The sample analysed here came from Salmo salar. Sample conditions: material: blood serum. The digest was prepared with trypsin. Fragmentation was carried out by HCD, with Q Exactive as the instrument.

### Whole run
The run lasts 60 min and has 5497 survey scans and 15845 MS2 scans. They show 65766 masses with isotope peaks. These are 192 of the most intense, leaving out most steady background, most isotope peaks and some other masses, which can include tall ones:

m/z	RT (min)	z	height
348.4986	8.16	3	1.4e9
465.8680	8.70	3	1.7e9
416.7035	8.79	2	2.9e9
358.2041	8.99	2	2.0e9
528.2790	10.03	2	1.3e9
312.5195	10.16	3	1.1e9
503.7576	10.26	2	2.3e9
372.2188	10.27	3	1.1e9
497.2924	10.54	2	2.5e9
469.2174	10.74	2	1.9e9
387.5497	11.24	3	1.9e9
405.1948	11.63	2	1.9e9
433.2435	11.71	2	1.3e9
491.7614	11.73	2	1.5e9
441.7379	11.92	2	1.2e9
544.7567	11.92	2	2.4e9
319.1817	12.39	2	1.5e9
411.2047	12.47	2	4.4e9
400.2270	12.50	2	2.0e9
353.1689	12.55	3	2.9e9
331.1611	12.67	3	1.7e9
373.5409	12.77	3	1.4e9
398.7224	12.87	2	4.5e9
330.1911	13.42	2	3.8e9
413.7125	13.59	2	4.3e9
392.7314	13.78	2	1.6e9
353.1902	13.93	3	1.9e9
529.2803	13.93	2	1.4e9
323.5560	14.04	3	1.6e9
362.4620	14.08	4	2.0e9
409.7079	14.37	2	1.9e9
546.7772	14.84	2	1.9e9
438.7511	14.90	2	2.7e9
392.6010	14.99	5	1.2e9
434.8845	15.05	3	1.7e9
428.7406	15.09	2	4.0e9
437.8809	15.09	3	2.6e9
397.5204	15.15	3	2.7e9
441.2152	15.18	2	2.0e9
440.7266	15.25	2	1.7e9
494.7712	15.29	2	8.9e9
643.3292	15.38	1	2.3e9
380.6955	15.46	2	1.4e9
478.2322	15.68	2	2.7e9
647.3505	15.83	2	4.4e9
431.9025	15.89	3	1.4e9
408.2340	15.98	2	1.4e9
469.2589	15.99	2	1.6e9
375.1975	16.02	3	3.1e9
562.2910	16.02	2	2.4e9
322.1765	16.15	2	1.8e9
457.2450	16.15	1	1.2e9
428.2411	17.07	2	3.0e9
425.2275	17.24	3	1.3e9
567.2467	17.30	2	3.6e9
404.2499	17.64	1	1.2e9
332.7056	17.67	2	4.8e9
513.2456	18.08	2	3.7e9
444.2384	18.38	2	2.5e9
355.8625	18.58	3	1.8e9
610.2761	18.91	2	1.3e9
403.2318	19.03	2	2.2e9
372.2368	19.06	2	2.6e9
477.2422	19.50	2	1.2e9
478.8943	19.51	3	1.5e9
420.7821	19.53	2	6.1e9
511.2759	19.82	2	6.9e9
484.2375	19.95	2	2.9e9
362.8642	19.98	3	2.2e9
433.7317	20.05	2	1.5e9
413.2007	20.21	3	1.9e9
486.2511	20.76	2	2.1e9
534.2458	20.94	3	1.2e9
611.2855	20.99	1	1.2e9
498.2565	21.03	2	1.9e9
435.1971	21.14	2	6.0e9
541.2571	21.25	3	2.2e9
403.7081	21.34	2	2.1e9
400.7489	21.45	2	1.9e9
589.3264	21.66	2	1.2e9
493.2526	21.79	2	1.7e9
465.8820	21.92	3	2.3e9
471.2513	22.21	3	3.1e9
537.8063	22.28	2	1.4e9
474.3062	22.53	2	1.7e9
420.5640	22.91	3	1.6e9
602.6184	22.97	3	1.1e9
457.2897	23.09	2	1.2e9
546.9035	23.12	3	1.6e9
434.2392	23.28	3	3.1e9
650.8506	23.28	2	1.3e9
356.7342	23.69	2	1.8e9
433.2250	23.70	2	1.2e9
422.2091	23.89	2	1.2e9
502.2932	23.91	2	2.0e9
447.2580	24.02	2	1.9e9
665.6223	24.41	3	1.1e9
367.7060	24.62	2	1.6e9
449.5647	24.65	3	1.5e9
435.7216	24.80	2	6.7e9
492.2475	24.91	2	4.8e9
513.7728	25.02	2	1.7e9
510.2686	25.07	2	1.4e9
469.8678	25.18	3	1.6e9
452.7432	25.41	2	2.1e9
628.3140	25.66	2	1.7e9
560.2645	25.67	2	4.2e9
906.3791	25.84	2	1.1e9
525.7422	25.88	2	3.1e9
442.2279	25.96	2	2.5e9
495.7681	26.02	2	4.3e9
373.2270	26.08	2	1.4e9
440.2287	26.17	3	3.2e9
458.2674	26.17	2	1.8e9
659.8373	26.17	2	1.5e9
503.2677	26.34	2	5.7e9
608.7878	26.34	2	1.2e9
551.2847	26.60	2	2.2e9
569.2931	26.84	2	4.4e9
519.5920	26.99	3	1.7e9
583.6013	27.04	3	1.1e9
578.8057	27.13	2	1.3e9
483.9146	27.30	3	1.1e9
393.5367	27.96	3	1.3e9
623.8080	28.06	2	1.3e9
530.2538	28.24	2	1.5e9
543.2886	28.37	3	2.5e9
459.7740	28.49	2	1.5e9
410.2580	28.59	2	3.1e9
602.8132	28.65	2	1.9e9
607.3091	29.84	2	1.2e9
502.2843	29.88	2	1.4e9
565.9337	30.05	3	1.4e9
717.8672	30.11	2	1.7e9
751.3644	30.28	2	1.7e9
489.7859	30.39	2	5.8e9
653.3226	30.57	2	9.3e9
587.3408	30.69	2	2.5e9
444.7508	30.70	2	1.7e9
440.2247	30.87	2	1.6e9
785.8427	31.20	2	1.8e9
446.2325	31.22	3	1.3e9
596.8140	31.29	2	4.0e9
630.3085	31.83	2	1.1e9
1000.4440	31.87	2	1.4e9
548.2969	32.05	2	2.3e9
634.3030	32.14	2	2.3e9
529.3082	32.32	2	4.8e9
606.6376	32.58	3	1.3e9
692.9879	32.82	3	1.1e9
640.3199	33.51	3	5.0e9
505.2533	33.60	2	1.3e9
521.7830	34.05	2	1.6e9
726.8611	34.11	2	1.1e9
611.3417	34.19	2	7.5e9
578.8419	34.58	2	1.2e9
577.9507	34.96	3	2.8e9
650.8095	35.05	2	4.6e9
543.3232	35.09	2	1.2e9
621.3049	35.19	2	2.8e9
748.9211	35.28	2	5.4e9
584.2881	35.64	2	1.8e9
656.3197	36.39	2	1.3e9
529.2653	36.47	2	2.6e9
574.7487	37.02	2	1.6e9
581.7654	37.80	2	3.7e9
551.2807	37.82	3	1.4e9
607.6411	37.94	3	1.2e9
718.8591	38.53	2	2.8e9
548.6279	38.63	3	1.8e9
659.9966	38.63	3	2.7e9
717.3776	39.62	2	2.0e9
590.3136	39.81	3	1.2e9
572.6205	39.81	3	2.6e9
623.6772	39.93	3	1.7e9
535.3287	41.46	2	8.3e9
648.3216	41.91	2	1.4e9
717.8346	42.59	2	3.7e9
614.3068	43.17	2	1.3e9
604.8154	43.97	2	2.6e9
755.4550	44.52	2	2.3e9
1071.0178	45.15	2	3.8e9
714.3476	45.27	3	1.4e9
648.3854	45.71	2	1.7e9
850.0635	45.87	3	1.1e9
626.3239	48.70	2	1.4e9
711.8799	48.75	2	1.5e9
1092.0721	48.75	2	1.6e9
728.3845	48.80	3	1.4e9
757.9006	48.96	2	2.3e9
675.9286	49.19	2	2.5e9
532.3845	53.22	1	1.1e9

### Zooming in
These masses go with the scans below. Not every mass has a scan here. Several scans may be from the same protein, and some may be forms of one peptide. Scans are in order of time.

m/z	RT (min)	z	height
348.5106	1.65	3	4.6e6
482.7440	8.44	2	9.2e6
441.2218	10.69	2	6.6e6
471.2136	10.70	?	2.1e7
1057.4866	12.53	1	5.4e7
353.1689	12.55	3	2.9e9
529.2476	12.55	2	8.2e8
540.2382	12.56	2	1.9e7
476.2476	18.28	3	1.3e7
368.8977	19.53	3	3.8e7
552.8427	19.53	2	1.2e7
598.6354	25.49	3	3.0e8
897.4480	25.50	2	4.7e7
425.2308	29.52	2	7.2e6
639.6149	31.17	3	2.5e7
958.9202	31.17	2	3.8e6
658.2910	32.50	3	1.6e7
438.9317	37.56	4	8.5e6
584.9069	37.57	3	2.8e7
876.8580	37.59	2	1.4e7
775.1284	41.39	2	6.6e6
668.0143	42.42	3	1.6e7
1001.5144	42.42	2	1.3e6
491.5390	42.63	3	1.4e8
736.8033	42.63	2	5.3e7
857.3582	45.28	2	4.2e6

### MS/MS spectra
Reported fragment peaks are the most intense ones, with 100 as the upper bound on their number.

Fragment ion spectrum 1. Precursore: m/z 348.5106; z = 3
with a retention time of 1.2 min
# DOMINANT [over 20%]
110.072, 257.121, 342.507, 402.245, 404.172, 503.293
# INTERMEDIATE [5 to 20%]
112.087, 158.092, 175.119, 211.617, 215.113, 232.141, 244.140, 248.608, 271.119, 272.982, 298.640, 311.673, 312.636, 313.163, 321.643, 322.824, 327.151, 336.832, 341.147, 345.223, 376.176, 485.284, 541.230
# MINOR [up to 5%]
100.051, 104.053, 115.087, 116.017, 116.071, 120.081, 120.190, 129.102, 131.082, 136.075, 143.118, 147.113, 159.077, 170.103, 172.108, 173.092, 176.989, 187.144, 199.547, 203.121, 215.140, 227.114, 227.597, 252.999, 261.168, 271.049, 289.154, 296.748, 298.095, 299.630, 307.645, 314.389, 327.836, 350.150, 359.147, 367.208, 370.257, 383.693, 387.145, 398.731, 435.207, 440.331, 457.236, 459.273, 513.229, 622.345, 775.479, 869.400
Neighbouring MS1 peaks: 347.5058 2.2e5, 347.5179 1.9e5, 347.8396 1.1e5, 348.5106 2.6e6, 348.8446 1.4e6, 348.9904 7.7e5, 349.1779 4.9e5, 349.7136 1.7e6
Shortlist:
1) RSC[+57.0215]HTGLGR	0.99
Protein: Serotransferrin-1 (tf1, P80426) (or a close relative)
Peak annotations: 110.072 (imm(H)), 112.087 (imm(R-NH3)), 131.082 (internal TG-CO), 158.092 (y1-NH3), 159.077 (internal TG), 175.119 (y1), 215.113 (y2-NH3), 227.114 (b2-NH3), 232.141 (y2), 244.140 (b2), 271.119 (b4++), 298.095 (internal C[+57.0215]H), 311.673 (y6-H2O++), 312.636 (b5-H2O++), 321.643 (b5++), 341.147 (b6-H2O++), 342.507 (precursor-H2O+++), 345.223 (y3), 350.150 (b6++), 376.176 (a3), 387.145 (b3-NH3), 402.245 (y4), 404.172 (b3), 435.207 (b8++), 485.284 (y5-H2O), 503.293 (y5), 541.230 (b4), 622.345 (y6-H2O), 869.400 (b8)

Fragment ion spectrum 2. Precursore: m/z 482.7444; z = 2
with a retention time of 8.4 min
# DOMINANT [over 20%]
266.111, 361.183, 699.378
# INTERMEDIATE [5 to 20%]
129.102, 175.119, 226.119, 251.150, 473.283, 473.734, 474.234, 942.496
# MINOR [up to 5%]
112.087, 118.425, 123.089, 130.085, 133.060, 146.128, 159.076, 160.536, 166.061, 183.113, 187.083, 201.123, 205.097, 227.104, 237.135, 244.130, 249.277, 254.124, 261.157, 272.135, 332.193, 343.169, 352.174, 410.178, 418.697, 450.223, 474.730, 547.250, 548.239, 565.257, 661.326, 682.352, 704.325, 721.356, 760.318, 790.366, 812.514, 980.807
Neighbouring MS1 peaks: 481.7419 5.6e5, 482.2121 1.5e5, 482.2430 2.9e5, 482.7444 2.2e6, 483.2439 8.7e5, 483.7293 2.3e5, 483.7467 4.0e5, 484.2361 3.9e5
Shortlist:
1) KDPELANR with a sodium ion in place of a proton (+21.982 Da) (unlocalised)	0.90
Protein: Serotransferrin-1 (tf1, P80426) (or a close relative)
Peak annotations: 112.087 (imm(R-NH3)), 175.119 (y1), 266.111 (b2), 272.135 (y2-NH3), 343.169 (y3-NH3), 418.697 (y7++), 473.283 (y4), 474.234 (precursor-NH3++), 682.352 (y6-NH3), 699.378 (y6), 790.366 (b7)

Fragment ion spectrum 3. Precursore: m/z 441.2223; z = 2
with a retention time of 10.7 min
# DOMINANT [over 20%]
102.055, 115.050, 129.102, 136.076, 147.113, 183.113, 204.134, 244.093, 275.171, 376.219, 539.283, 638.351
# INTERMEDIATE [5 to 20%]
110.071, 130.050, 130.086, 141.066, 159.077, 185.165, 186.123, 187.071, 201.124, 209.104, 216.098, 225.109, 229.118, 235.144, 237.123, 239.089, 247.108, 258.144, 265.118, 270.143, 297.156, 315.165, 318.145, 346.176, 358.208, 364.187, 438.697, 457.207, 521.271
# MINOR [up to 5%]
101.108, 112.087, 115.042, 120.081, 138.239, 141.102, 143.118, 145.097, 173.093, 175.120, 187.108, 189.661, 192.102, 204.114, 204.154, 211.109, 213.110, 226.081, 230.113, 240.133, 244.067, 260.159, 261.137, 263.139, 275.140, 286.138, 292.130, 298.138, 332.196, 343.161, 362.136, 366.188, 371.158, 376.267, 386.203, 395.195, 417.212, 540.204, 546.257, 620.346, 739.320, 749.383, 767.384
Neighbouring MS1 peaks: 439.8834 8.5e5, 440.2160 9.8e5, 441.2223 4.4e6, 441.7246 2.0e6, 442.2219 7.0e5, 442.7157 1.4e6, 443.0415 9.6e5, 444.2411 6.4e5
Shortlist:
1) GGEVYTAGK	0.99
Protein: Serotransferrin-1 (tf1, P80426) (or a close relative)
Peak annotations: 101.108 (imm(K)), 102.055 (imm(E)), 115.050 (b2), 129.102 (y1-H2O), 130.086 (y1-NH3), 136.076 (imm(Y)), 145.097 (internal TA-CO), 147.113 (y1), 159.077 (internal GE-CO), 173.093 (internal TA), 186.123 (y2-H2O), 187.071 (internal GE), 187.108 (y2-NH3), 201.124 (internal EV-CO), 204.134 (y2), 211.109 (internal EV-H2O), 216.098 (a3), 226.081 (b3-H2O), 229.118 (internal EV), 230.113 (internal TAG), 235.144 (internal VY-CO), 237.123 (internal YT-CO), 244.093 (b3), 247.108 (internal YT-H2O), 258.144 (y3-NH3), 261.137 (y5-H2O++), 263.139 (internal VY), 265.118 (internal YT), 270.143 (y5++), 275.171 (y3), 286.138 (internal GEV), 315.165 (a4), 343.161 (b4), 346.176 (internal VYT-H2O), 358.208 (y4-H2O), 364.187 (internal VYT), 376.219 (y4), 521.271 (y5-H2O), 539.283 (y5), 620.346 (y6-H2O), 638.351 (y6), 749.383 (y7-H2O)

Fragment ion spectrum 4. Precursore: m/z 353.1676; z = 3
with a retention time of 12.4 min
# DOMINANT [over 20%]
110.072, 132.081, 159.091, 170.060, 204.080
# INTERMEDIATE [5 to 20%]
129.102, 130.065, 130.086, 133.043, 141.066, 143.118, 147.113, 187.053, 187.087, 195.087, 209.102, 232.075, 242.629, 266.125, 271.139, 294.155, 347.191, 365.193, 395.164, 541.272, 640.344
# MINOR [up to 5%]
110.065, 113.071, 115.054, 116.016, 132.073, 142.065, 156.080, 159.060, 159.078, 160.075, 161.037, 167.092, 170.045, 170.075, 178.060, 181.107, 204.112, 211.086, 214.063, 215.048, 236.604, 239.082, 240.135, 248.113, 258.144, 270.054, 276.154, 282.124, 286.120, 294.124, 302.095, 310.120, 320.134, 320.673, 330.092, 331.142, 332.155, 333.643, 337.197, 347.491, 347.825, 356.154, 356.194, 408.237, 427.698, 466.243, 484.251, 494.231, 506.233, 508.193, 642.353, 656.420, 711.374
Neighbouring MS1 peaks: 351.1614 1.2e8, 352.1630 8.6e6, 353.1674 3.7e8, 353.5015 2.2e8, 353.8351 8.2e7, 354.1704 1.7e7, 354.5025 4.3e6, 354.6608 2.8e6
Shortlist:
1) WC[+57.0215]AVGHAEK	0.99
Protein: Serotransferrin-1 (tf1, P80426) (or a close relative)
Peak annotations: 110.072 (imm(H)), 129.102 (y1-H2O), 130.086 (y1-NH3), 133.043 (imm(C(cam))), 147.113 (y1), 159.091 (imm(W)), 242.629 (y4++), 258.144 (y2-H2O), 266.125 (internal GHA), 271.139 (y5++), 276.154 (y2), 294.155 (internal VGH), 320.673 (y6++), 331.142 (internal C[+57.0215]AV), 347.191 (y3), 347.491 (precursor-NH3+++), 347.825 (precursor-NH3+++ isotope), 356.154 (b6++), 356.194 (y7++), 365.193 (internal AVGH), 395.164 (internal GHAE), 427.698 (y8-NH3++), 466.243 (y4-H2O), 484.251 (y4), 541.272 (y5), 640.344 (y6), 711.374 (y7)

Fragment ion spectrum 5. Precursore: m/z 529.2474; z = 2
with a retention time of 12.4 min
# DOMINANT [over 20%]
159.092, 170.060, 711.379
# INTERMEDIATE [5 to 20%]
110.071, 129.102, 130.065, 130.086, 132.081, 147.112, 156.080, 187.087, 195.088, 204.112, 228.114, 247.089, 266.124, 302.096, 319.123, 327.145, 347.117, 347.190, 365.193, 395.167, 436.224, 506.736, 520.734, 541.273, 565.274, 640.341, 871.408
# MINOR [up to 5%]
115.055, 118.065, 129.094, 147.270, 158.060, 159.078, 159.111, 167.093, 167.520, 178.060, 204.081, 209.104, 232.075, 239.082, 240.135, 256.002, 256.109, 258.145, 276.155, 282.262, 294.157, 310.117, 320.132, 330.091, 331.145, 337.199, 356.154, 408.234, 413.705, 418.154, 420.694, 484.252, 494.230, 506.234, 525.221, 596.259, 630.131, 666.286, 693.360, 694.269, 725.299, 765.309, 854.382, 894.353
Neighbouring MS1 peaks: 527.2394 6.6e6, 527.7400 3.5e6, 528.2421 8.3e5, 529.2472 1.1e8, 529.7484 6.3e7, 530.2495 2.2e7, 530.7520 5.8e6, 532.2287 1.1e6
The same neutral mass as scan 4, at another charge and at about the same time. The peaks in common include that scan's b6++, y1, y2, y3, y4, y5, y6 and y7.
Shortlist:
1) WC[+57.0215]AVGHAEK	0.99
Protein: Serotransferrin-1 (tf1, P80426) (or a close relative)
Peak annotations: 110.071 (imm(H)), 129.102 (y1-H2O), 130.086 (y1-NH3), 147.112 (y1), 159.092 (imm(W)), 167.093 (internal GH-CO), 195.088 (internal GH), 204.081 (internal C[+57.0215]A-CO), 209.104 (internal HA), 232.075 (internal C[+57.0215]A), 258.145 (y2-H2O), 266.124 (internal GHA), 276.155 (y2), 294.157 (internal VGH), 319.123 (a2), 331.145 (internal C[+57.0215]AV), 347.117 (b2), 347.190 (y3), 356.154 (b6++), 365.193 (internal AVGH), 395.167 (internal GHAE), 418.154 (b3), 484.252 (y4), 520.734 (precursor-NH3++), 541.273 (y5), 640.341 (y6), 693.360 (y7-H2O), 711.379 (y7), 854.382 (y8-NH3), 871.408 (y8)

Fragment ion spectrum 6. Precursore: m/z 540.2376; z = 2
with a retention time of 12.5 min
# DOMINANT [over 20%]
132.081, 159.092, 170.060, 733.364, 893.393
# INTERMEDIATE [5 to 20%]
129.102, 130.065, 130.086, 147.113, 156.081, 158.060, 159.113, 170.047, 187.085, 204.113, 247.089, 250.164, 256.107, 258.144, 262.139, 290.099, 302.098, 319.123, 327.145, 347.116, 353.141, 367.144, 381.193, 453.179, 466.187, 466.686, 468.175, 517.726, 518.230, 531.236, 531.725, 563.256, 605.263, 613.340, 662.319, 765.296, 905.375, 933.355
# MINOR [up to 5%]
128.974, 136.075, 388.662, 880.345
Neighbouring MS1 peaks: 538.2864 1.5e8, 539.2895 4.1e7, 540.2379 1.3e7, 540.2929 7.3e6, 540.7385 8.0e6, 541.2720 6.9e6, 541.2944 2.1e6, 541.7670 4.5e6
Compared with scan 4, this peptide measures about 21.98 Da heavier. Recurring here: that scan's y1. Shifted by that mass: that scan's y5 to 563.256, y6 to 662.319, y7 to 733.364.
Shortlist:
1) WC[+57.0215]AVGHAEK and a sodium ion in place of a proton (+21.982 Da), position not fixed by the fragments	0.90
Protein: Serotransferrin-1 (tf1, P80426) (or a close relative)
Peak annotations: 129.102 (y1-H2O), 130.086 (y1-NH3), 147.113 (y1), 159.092 (imm(W)), 319.123 (a2), 347.116 (b2), 531.236 (precursor-H2O++), 531.725 (precursor-NH3++), 563.256 (y5), 662.319 (y6), 733.364 (y7), 893.393 (y8), 905.375 (a8), 933.355 (b8)

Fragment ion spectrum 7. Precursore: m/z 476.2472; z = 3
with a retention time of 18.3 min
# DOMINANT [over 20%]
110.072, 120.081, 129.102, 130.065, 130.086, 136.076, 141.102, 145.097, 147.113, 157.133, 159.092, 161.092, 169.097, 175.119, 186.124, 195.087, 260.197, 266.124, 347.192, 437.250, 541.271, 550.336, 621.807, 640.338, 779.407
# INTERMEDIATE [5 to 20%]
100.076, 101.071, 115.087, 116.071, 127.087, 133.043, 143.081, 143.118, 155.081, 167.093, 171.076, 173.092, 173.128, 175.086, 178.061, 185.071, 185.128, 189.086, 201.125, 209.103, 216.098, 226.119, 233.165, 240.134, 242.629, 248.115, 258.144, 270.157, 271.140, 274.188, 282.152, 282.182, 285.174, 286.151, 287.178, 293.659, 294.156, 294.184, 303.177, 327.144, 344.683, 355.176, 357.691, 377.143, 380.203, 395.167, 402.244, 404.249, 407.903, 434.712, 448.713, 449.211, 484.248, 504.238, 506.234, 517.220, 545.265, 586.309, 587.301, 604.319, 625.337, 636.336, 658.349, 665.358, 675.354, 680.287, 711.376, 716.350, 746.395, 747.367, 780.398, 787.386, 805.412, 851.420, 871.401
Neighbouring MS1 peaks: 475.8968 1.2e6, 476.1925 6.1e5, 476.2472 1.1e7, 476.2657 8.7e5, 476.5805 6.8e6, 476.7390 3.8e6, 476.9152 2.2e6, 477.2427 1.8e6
Compared with scan 4, this peptide measures about 369.24 Da heavier. Recurring here: that scan's y1, y3, y4, y4++, y5, y5++, y6 and y7.
Shortlist:
1) AIK[+57.0215]WC[+57.0215]AVGHAEK	0.70
Protein: Serotransferrin-1 (tf1, P80426) (or a close relative), if the peptide is right
Peak annotations: 110.072 (imm(H)), 129.102 (y1-H2O), 130.086 (y1-NH3), 133.043 (imm(C(cam))), 147.113 (y1), 157.133 (a2), 159.092 (imm(W)), 185.128 (b2), 242.629 (y4++), 258.144 (y2-H2O), 266.124 (internal GHA), 271.140 (y5++), 294.156 (internal VGH), 347.192 (y3), 395.167 (internal GHAE), 484.248 (y4), 517.220 (internal WC[+57.0215]AV), 541.271 (y5), 621.807 (y10++), 640.338 (y6), 711.376 (y7), 716.350 (b5), 787.386 (b6), 871.401 (y8)

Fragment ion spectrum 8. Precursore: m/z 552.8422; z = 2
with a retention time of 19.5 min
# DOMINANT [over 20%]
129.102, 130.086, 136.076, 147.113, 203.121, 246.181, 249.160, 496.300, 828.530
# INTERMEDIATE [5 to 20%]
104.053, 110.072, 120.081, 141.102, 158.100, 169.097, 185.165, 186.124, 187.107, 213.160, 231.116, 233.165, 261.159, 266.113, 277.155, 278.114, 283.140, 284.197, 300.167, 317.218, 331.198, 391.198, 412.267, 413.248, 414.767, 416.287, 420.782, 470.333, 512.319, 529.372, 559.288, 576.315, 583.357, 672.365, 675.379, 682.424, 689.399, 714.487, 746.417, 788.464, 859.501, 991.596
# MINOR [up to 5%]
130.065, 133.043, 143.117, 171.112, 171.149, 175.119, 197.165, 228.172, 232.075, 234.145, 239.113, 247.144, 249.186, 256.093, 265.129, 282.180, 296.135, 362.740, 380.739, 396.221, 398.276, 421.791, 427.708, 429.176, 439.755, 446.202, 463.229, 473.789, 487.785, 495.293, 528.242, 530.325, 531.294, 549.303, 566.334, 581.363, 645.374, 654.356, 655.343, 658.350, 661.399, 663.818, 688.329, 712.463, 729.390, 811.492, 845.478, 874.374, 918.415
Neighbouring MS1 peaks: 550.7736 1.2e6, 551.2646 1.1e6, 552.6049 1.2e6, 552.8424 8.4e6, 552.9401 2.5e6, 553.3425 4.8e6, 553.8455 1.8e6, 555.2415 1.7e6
Shortlist:
1) IYNK[+57.0215]LVAVK	0.90
Protein: Serotransferrin-1 (tf1, P80426) (or a close relative)
Peak annotations: 129.102 (y1-H2O), 130.086 (y1-NH3), 136.076 (imm(Y)), 143.117 (internal VA-CO), 147.113 (y1), 171.112 (internal VA), 185.165 (internal LV-CO), 213.160 (internal LV), 228.172 (y2-H2O), 246.181 (y2), 249.160 (a2), 277.155 (b2), 278.114 (internal YN), 284.197 (internal LVA), 300.167 (internal NK[+57.0215]), 317.218 (y3), 391.198 (b3), 398.276 (y4-H2O), 413.248 (internal NK[+57.0215]L), 414.767 (y7++), 416.287 (y4), 463.229 (internal YNK[+57.0215]), 487.785 (y8-NH3++), 496.300 (y8++), 512.319 (internal NK[+57.0215]LV), 529.372 (y5), 559.288 (b4-NH3), 576.315 (b4), 661.399 (a5), 672.365 (b5-NH3), 689.399 (b5), 714.487 (y6), 788.464 (b6), 828.530 (y7), 859.501 (b7), 991.596 (y8)

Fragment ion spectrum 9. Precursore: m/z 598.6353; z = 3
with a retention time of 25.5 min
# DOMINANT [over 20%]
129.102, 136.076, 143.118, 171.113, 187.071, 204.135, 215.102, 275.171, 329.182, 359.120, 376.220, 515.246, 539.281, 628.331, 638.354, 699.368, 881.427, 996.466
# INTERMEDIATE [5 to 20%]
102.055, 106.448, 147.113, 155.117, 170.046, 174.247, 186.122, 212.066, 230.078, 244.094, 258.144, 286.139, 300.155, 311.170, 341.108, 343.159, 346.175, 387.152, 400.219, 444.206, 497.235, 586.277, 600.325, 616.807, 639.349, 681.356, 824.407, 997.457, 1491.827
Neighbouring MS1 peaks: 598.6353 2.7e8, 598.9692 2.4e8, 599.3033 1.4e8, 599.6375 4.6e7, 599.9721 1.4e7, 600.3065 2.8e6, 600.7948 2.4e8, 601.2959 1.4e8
Against scan 3, this peptide measures about 912.45 Da heavier. Shared peaks include that scan's y1, y2, y3, y4, y5 and y6.
Shortlist:
1) KEADAIAVDGGEVYTAGK	0.99
Protein: Serotransferrin-1 (tf1, P80426) (or a close relative)
Peak annotations: 102.055 (imm(E)), 129.102 (y1-H2O), 136.076 (imm(Y)), 143.118 (internal AV-CO), 147.113 (y1), 171.113 (internal AV), 186.122 (y2-H2O), 187.071 (internal AD), 204.135 (y2), 215.102 (internal VD), 230.078 (internal DGG), 244.094 (internal GGE), 258.144 (b2), 275.171 (y3), 286.139 (internal AVD), 300.155 (internal DAI), 311.170 (b3-H2O), 329.182 (b3), 343.159 (internal AVDG), 359.120 (internal DGGE), 376.220 (y4), 387.152 (internal EADA), 444.206 (b4), 497.235 (b5-H2O), 515.246 (b5), 539.281 (y5), 628.331 (b6), 638.354 (y6), 681.356 (b7-H2O), 699.368 (b7), 824.407 (y8), 881.427 (y9), 996.466 (y10)

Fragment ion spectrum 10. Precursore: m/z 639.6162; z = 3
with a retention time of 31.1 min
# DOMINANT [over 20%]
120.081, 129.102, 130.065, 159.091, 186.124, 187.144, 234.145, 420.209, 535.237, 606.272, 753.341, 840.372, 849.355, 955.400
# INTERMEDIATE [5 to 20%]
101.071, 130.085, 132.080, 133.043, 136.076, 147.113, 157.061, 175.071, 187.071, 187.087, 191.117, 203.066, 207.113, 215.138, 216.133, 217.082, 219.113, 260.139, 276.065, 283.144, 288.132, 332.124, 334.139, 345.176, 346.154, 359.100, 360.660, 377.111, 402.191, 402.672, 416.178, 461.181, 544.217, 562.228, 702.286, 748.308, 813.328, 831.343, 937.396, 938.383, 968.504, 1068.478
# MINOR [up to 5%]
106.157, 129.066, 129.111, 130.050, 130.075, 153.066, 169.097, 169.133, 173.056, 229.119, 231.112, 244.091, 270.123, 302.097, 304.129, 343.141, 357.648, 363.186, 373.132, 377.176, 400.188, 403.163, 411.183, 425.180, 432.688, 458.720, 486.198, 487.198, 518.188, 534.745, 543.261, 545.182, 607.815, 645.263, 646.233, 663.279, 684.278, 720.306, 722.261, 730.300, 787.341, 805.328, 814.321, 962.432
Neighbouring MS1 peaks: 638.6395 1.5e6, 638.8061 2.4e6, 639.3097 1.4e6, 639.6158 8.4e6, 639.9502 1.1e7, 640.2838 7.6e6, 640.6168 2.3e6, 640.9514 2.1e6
Shortlist:
1) GKC[+57.0215]DTWTIN[+0.9840]SFADGESK	0.99
Protein: Serotransferrin-1 (tf1, P80426) (or a close relative)
Peak annotations: 120.081 (imm(F)), 129.102 (y1-H2O), 130.085 (y1-NH3), 133.043 (imm(C(cam))), 147.113 (y1), 159.091 (imm(W)), 169.097 (b2-NH3), 173.056 (internal DG), 175.071 (internal N[+0.9840]S-CO), 186.124 (b2), 187.071 (internal AD), 187.144 (internal TI-CO), 191.117 (internal FA-CO), 203.066 (internal N[+0.9840]S), 215.138 (internal TI), 216.133 (y2-H2O), 217.082 (internal DT), 219.113 (internal FA), 229.119 (internal IN[+0.9840]), 234.145 (y2), 244.091 (internal ADG), 260.139 (internal TW-CO), 270.123 (internal TW-H2O), 276.065 (internal C[+57.0215]D), 288.132 (internal TW), 302.097 (internal DGE), 334.139 (internal FAD), 345.176 (y3-H2O), 346.154 (b3), 359.100 (internal C[+57.0215]DT-H2O), 363.186 (y3), 373.132 (internal ADGE), 377.111 (internal C[+57.0215]DT), 377.176 (y7++), 403.163 (internal DTW), 416.178 (b7-H2O++), 420.209 (y4), 425.180 (b7++), 461.181 (b4), 534.745 (y10++), 535.237 (y5), 544.217 (b5-H2O), 562.228 (b5), 606.272 (y6), 730.300 (b6-H2O), 748.308 (b6), 753.341 (y7), 831.343 (b7-H2O), 840.372 (y8), 849.355 (b7), 937.396 (y9-H2O), 955.400 (y9), 962.432 (b8), 1068.478 (y10)

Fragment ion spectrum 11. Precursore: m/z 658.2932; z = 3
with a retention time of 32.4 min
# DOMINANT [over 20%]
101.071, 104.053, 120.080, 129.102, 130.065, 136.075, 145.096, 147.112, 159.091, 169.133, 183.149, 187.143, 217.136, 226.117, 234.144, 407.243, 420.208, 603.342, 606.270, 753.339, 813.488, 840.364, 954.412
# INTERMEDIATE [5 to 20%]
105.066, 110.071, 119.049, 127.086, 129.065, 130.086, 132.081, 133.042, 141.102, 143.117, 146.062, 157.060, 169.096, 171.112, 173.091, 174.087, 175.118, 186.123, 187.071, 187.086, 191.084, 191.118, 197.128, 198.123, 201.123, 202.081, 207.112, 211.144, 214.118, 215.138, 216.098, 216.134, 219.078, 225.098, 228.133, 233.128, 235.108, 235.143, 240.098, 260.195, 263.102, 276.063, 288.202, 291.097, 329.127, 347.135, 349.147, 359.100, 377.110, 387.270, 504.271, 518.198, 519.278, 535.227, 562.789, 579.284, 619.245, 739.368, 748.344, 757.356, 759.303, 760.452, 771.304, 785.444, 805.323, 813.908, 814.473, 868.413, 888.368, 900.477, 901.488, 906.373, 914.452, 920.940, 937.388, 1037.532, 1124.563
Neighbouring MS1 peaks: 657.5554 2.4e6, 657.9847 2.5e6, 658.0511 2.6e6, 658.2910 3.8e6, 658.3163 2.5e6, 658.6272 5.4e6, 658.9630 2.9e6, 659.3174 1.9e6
Shortlist:
1) GK[+57.0215]C[+57.0215]DTWTINSFADGESK	0.40
2) [+57.0215]-GKC[+57.0215]DTWTINSFADGESK	0.20
3) GKC[+57.0215]D[+57.0215]TWTINSFADGESK	0.10
The site of the modification is ambiguous.
Protein: Serotransferrin-1 (tf1, P80426) (or a close relative), if the peptide is right
Peak annotations (best match): 120.080 (imm(F)), 129.102 (y1-H2O), 130.086 (y1-NH3), 133.042 (imm(C(cam))), 147.112 (y1), 159.091 (imm(W)), 173.091 (y3-H2O++), 216.134 (y2-H2O), 226.117 (b2-NH3), 234.144 (y2), 349.147 (internal NSF), 359.100 (internal C[+57.0215]DT-H2O), 377.110 (internal C[+57.0215]DT), 420.208 (y4), 518.198 (b4), 535.227 (y5), 606.270 (y6), 619.245 (b5), 753.339 (y7), 805.323 (b6), 840.364 (y8), 888.368 (b7-H2O), 906.373 (b7), 937.388 (y9-NH3), 954.412 (y9)

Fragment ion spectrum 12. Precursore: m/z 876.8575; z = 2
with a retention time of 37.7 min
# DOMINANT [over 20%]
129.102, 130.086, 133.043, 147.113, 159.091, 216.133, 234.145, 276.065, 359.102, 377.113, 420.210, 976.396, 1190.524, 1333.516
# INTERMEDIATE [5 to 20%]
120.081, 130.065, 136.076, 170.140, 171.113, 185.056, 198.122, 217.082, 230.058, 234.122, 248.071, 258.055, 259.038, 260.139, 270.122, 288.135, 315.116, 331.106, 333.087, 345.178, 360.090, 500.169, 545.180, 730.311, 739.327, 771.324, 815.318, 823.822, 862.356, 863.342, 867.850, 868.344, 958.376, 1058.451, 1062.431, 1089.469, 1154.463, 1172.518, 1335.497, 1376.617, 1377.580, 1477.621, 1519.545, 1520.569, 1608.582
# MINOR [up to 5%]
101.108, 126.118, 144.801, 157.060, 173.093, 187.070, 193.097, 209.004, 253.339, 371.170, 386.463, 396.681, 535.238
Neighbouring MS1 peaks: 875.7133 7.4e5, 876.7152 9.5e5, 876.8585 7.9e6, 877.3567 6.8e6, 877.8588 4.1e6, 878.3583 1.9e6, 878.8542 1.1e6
Relative to scan 10, this peptide measures about 164.13 Da lighter. Recurring here: scan 10's y1, y2 and y4.
Shortlist:
1) C[+57.0215]DTWTINSFADGESK with a sodium ion in place of a proton (+21.982 Da); the site is not settled	0.90
Protein: Serotransferrin-1 (tf1, P80426) (or a close relative)
Peak annotations: 101.108 (imm(K)), 120.081 (imm(F)), 129.102 (y1-H2O), 130.086 (y1-NH3), 133.043 (a1), 147.113 (y1), 159.091 (imm(W)), 187.070 (internal GE), 216.133 (y2-H2O), 217.082 (internal DT), 234.145 (y2), 248.071 (a2), 258.055 (b2-H2O), 260.139 (internal TW-CO), 270.122 (internal TW-H2O), 276.065 (b2), 288.135 (internal TW), 345.178 (y3-H2O), 359.102 (b3-H2O), 377.113 (b3), 420.210 (y4), 545.180 (b4-H2O), 739.327 (y13++), 862.356 (y8), 867.850 (precursor-H2O++), 868.344 (precursor-NH3++), 958.376 (y9-H2O), 976.396 (y9), 1089.469 (y10), 1172.518 (y11-H2O), 1190.524 (y11), 1333.516 (b11), 1376.617 (y12)

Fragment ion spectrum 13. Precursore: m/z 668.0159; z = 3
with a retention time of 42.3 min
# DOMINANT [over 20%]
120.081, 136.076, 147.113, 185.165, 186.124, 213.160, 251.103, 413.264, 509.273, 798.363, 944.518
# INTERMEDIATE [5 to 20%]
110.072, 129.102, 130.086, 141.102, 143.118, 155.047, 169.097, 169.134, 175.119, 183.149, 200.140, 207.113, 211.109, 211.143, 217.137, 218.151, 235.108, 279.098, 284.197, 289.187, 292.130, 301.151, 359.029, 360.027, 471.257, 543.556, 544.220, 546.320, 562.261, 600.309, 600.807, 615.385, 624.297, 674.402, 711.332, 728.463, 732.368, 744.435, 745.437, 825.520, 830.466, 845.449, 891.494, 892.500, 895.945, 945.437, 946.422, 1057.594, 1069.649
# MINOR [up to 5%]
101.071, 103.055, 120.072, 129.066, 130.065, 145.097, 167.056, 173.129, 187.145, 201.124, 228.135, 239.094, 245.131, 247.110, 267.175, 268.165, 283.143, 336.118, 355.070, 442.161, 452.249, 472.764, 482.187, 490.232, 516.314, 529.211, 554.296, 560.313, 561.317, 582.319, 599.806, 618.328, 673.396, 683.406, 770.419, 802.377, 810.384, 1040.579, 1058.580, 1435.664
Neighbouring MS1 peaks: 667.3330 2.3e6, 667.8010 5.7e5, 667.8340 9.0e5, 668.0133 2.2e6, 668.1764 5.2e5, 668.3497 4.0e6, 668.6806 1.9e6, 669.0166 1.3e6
Shortlist:
1) LVAVK[+57.0215]DFNLFSSDGYAAK	0.70
Protein: Serotransferrin-1 (tf1, P80426) (or a close relative), if the peptide is right
Peak annotations: 120.081 (imm(F)), 129.102 (y1-H2O), 130.086 (y1-NH3), 136.076 (imm(Y)), 145.097 (y3++), 147.113 (y1), 185.165 (a2), 200.140 (y2-H2O), 201.124 (y2-NH3), 207.113 (internal FS-CO), 213.160 (b2), 218.151 (y2), 228.135 (internal NL), 235.108 (internal FS), 284.197 (b3), 289.187 (y3), 292.130 (internal GYA), 301.151 (internal K[+57.0215]D), 336.118 (internal DGY), 452.249 (y4), 471.257 (internal AVK[+57.0215]D), 472.764 (b8++), 490.232 (internal DFNL), 509.273 (y5), 562.261 (internal K[+57.0215]DFN), 624.297 (y6), 683.406 (b6), 711.332 (y7), 798.363 (y8), 810.384 (y14++), 830.466 (b7), 944.518 (b8), 945.437 (y9), 1040.579 (b9-NH3), 1057.594 (b9)

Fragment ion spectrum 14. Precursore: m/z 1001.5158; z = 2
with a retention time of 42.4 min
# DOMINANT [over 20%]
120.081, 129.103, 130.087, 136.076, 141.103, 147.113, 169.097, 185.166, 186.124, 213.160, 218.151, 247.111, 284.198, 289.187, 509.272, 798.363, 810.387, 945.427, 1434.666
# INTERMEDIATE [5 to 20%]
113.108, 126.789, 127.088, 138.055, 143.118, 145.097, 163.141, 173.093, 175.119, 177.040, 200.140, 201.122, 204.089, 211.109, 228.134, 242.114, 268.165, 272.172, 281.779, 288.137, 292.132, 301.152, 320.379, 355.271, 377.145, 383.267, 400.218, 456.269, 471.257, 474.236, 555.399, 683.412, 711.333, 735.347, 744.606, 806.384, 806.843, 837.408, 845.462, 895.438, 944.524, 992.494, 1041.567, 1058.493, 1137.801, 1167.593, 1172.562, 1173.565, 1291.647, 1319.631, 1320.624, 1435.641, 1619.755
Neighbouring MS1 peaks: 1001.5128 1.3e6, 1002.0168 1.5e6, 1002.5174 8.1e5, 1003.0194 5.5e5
Shortlist:
1) LVAVK[+57.0215]DFNLFSSDGYAAK	0.90
Protein: Serotransferrin-1 (tf1, P80426) (or a close relative)
Peak annotations: 120.081 (imm(F)), 129.103 (y1-H2O), 130.087 (y1-NH3), 136.076 (imm(Y)), 147.113 (y1), 185.166 (a2), 200.140 (y2-H2O), 201.122 (y2-NH3), 213.160 (b2), 218.151 (y2), 228.134 (internal NL), 284.198 (b3), 289.187 (y3), 292.132 (internal GYA), 301.152 (internal K[+57.0215]D), 355.271 (a4), 377.145 (internal DFN), 383.267 (b4), 400.218 (internal VK[+57.0215]D), 471.257 (internal AVK[+57.0215]D), 509.272 (y5), 683.412 (b6), 711.333 (y7), 798.363 (y8), 810.387 (y14++), 895.438 (y16++), 944.524 (b8), 945.427 (y9), 1172.562 (y11), 1173.565 (y11 isotope), 1319.631 (y12), 1320.624 (y12 isotope), 1434.666 (y13), 1619.755 (y14)

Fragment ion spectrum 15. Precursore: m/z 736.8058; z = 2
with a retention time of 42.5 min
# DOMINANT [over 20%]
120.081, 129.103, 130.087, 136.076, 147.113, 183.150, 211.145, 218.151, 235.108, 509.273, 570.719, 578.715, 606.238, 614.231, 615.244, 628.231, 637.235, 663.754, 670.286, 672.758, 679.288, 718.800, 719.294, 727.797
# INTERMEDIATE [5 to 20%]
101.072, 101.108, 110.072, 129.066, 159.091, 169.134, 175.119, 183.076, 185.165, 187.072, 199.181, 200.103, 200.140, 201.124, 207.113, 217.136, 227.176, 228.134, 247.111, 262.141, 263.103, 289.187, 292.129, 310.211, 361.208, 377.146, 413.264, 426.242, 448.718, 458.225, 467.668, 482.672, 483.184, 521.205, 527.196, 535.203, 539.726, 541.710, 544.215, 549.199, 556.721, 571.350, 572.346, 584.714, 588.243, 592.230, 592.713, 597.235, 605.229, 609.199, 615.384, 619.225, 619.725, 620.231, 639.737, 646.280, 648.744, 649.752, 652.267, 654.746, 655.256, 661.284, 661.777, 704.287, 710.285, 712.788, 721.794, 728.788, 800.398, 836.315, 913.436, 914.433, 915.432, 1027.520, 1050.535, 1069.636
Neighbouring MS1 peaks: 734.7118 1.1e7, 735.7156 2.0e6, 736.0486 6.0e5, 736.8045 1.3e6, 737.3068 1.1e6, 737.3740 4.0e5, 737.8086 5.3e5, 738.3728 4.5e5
Against scan 14, this peptide measures about 529.42 Da lighter. Shared peaks include that scan's y1, y2, y3 and y5.
Shortlist:
1) DFNLFSSDGYAAK, carrying a potassium ion in place of a proton (+37.956 Da) at an undetermined site	0.90
Protein: Serotransferrin-1 (tf1, P80426) (or a close relative)
Peak annotations: 101.108 (imm(K)), 120.081 (imm(F)), 129.103 (y1-H2O), 130.087 (y1-NH3), 136.076 (imm(Y)), 147.113 (y1), 200.140 (y2-H2O), 201.124 (y2-NH3), 218.151 (y2), 235.108 (a2), 263.103 (b2), 289.187 (y3), 292.129 (internal GYA), 377.146 (b3), 509.273 (y5), 670.286 (y12-H2O++), 679.288 (y12++), 727.797 (precursor-H2O++), 836.315 (y8)

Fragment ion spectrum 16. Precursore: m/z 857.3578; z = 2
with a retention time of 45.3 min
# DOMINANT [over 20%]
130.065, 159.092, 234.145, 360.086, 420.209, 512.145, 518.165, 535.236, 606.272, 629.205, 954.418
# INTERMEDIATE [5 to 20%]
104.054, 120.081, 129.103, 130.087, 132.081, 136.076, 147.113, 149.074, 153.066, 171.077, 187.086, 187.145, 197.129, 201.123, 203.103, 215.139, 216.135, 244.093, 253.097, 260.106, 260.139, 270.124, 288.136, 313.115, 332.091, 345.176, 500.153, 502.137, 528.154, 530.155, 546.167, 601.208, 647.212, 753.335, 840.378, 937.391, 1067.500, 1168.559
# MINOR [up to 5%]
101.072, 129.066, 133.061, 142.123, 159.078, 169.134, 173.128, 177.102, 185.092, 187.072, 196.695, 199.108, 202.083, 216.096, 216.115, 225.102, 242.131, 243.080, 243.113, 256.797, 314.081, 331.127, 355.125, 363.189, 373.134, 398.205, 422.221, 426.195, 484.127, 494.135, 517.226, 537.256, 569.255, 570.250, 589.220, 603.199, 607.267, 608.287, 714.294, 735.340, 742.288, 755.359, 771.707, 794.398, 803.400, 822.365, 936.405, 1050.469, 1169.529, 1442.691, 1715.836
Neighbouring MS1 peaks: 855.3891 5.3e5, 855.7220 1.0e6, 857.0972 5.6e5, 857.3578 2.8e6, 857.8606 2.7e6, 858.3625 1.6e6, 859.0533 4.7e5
Relative to scan 12, this peptide measures about 39.00 Da lighter. Shared peaks include that scan's y1, y2 and y4.
Shortlist:
1) C[+39.9949]DTWTINSFADGESK	0.70
Protein: Serotransferrin-1 (tf1, P80426) (or a close relative), if the peptide is right
Peak annotations: 120.081 (imm(F)), 129.103 (y1-H2O), 130.087 (y1-NH3), 147.113 (y1), 159.078 (internal AD-CO), 159.092 (imm(W)), 187.072 (internal AD), 187.145 (internal TI-CO), 197.129 (internal TI-H2O), 202.083 (internal NS), 215.139 (internal TI), 216.135 (y2-H2O), 234.145 (y2), 244.093 (internal ADG), 260.139 (internal TW-CO), 270.124 (internal TW-H2O), 288.136 (internal TW), 332.091 (a3), 345.176 (y3-H2O), 360.086 (b3), 363.189 (y3), 373.134 (internal ADGE), 420.209 (y4), 517.226 (y5-H2O), 528.154 (b4-H2O), 535.236 (y5), 546.167 (b4), 606.272 (y6), 629.205 (b5-H2O), 647.212 (b5), 735.340 (y7-H2O), 742.288 (b6-H2O), 753.335 (y7), 822.365 (y8-H2O), 840.378 (y8), 936.405 (y9-H2O), 937.391 (y9-NH3), 954.418 (y9), 1050.469 (y10-NH3), 1067.500 (y10), 1168.559 (y11)

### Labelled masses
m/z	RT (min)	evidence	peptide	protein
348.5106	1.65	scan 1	RSC[+57.0215]HTGLGR	tf1 (or a close relative)
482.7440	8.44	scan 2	KDPELANR and a sodium ion in place of a proton (+21.982 Da), position not fixed by the fragments	tf1 (or a close relative)
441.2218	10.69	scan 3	GGEVYTAGK	tf1 (or a close relative)
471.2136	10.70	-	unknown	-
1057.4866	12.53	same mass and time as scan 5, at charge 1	WC[+57.0215]AVGHAEK	tf1 (or a close relative)
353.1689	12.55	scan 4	WC[+57.0215]AVGHAEK	tf1 (or a close relative)
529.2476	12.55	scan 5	WC[+57.0215]AVGHAEK	tf1 (or a close relative)
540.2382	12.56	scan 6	WC[+57.0215]AVGHAEK plus a sodium ion in place of a proton (+21.982 Da), site not determined	tf1 (or a close relative)
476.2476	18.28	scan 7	AIK[+57.0215]WC[+57.0215]AVGHAEK (uncertain)	tf1 (or a close relative), if the peptide is right
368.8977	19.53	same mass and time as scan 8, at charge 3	IYNK[+57.0215]LVAVK	tf1 (or a close relative)
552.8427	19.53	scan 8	IYNK[+57.0215]LVAVK	tf1 (or a close relative)
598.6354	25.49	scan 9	KEADAIAVDGGEVYTAGK	tf1 (or a close relative)
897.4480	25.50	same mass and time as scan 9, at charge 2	KEADAIAVDGGEVYTAGK	tf1 (or a close relative)
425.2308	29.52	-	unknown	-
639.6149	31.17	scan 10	GKC[+57.0215]DTWTIN[+0.9840]SFADGESK	tf1 (or a close relative)
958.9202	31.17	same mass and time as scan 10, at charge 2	GKC[+57.0215]DTWTIN[+0.9840]SFADGESK	tf1 (or a close relative)
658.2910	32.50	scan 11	GK[+57.0215]C[+57.0215]DTWTINSFADGESK (only a guess)	tf1 (or a close relative), if the peptide is right
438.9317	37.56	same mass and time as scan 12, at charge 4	C[+57.0215]DTWTINSFADGESK with a sodium ion in place of a proton (+21.982 Da); the site is not settled	tf1 (or a close relative)
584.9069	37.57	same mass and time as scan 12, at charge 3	C[+57.0215]DTWTINSFADGESK, carrying a sodium ion in place of a proton (+21.982 Da) at an undetermined site	tf1 (or a close relative)
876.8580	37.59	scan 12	C[+57.0215]DTWTINSFADGESK + a sodium ion in place of a proton (+21.982 Da) (site open)	tf1 (or a close relative)
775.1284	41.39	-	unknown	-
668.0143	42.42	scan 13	LVAVK[+57.0215]DFNLFSSDGYAAK (uncertain)	tf1 (or a close relative), if the peptide is right
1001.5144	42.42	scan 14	LVAVK[+57.0215]DFNLFSSDGYAAK	tf1 (or a close relative)
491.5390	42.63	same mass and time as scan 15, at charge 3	DFNLFSSDGYAAK with a potassium ion in place of a proton (+37.956 Da); the site is not settled	tf1 (or a close relative)
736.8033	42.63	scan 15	DFNLFSSDGYAAK, carrying a potassium ion in place of a proton (+37.956 Da) at an undetermined site	tf1 (or a close relative)
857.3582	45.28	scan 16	C[+39.9949]DTWTINSFADGESK (uncertain)	tf1 (or a close relative), if the peptide is right

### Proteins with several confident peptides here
- Scans 1, 2, 3, 4, 5, 6, 8, 9, 10, 12, 14 and 15: 10 peptides of Serotransferrin-1 (tf1, P80426). These scans cover residues 263-292, 342-367, 386-403 and 449-457 of its 690 residues. Each could also come from a close relative. Scans 7, 11, 13 and 16 may belong here too.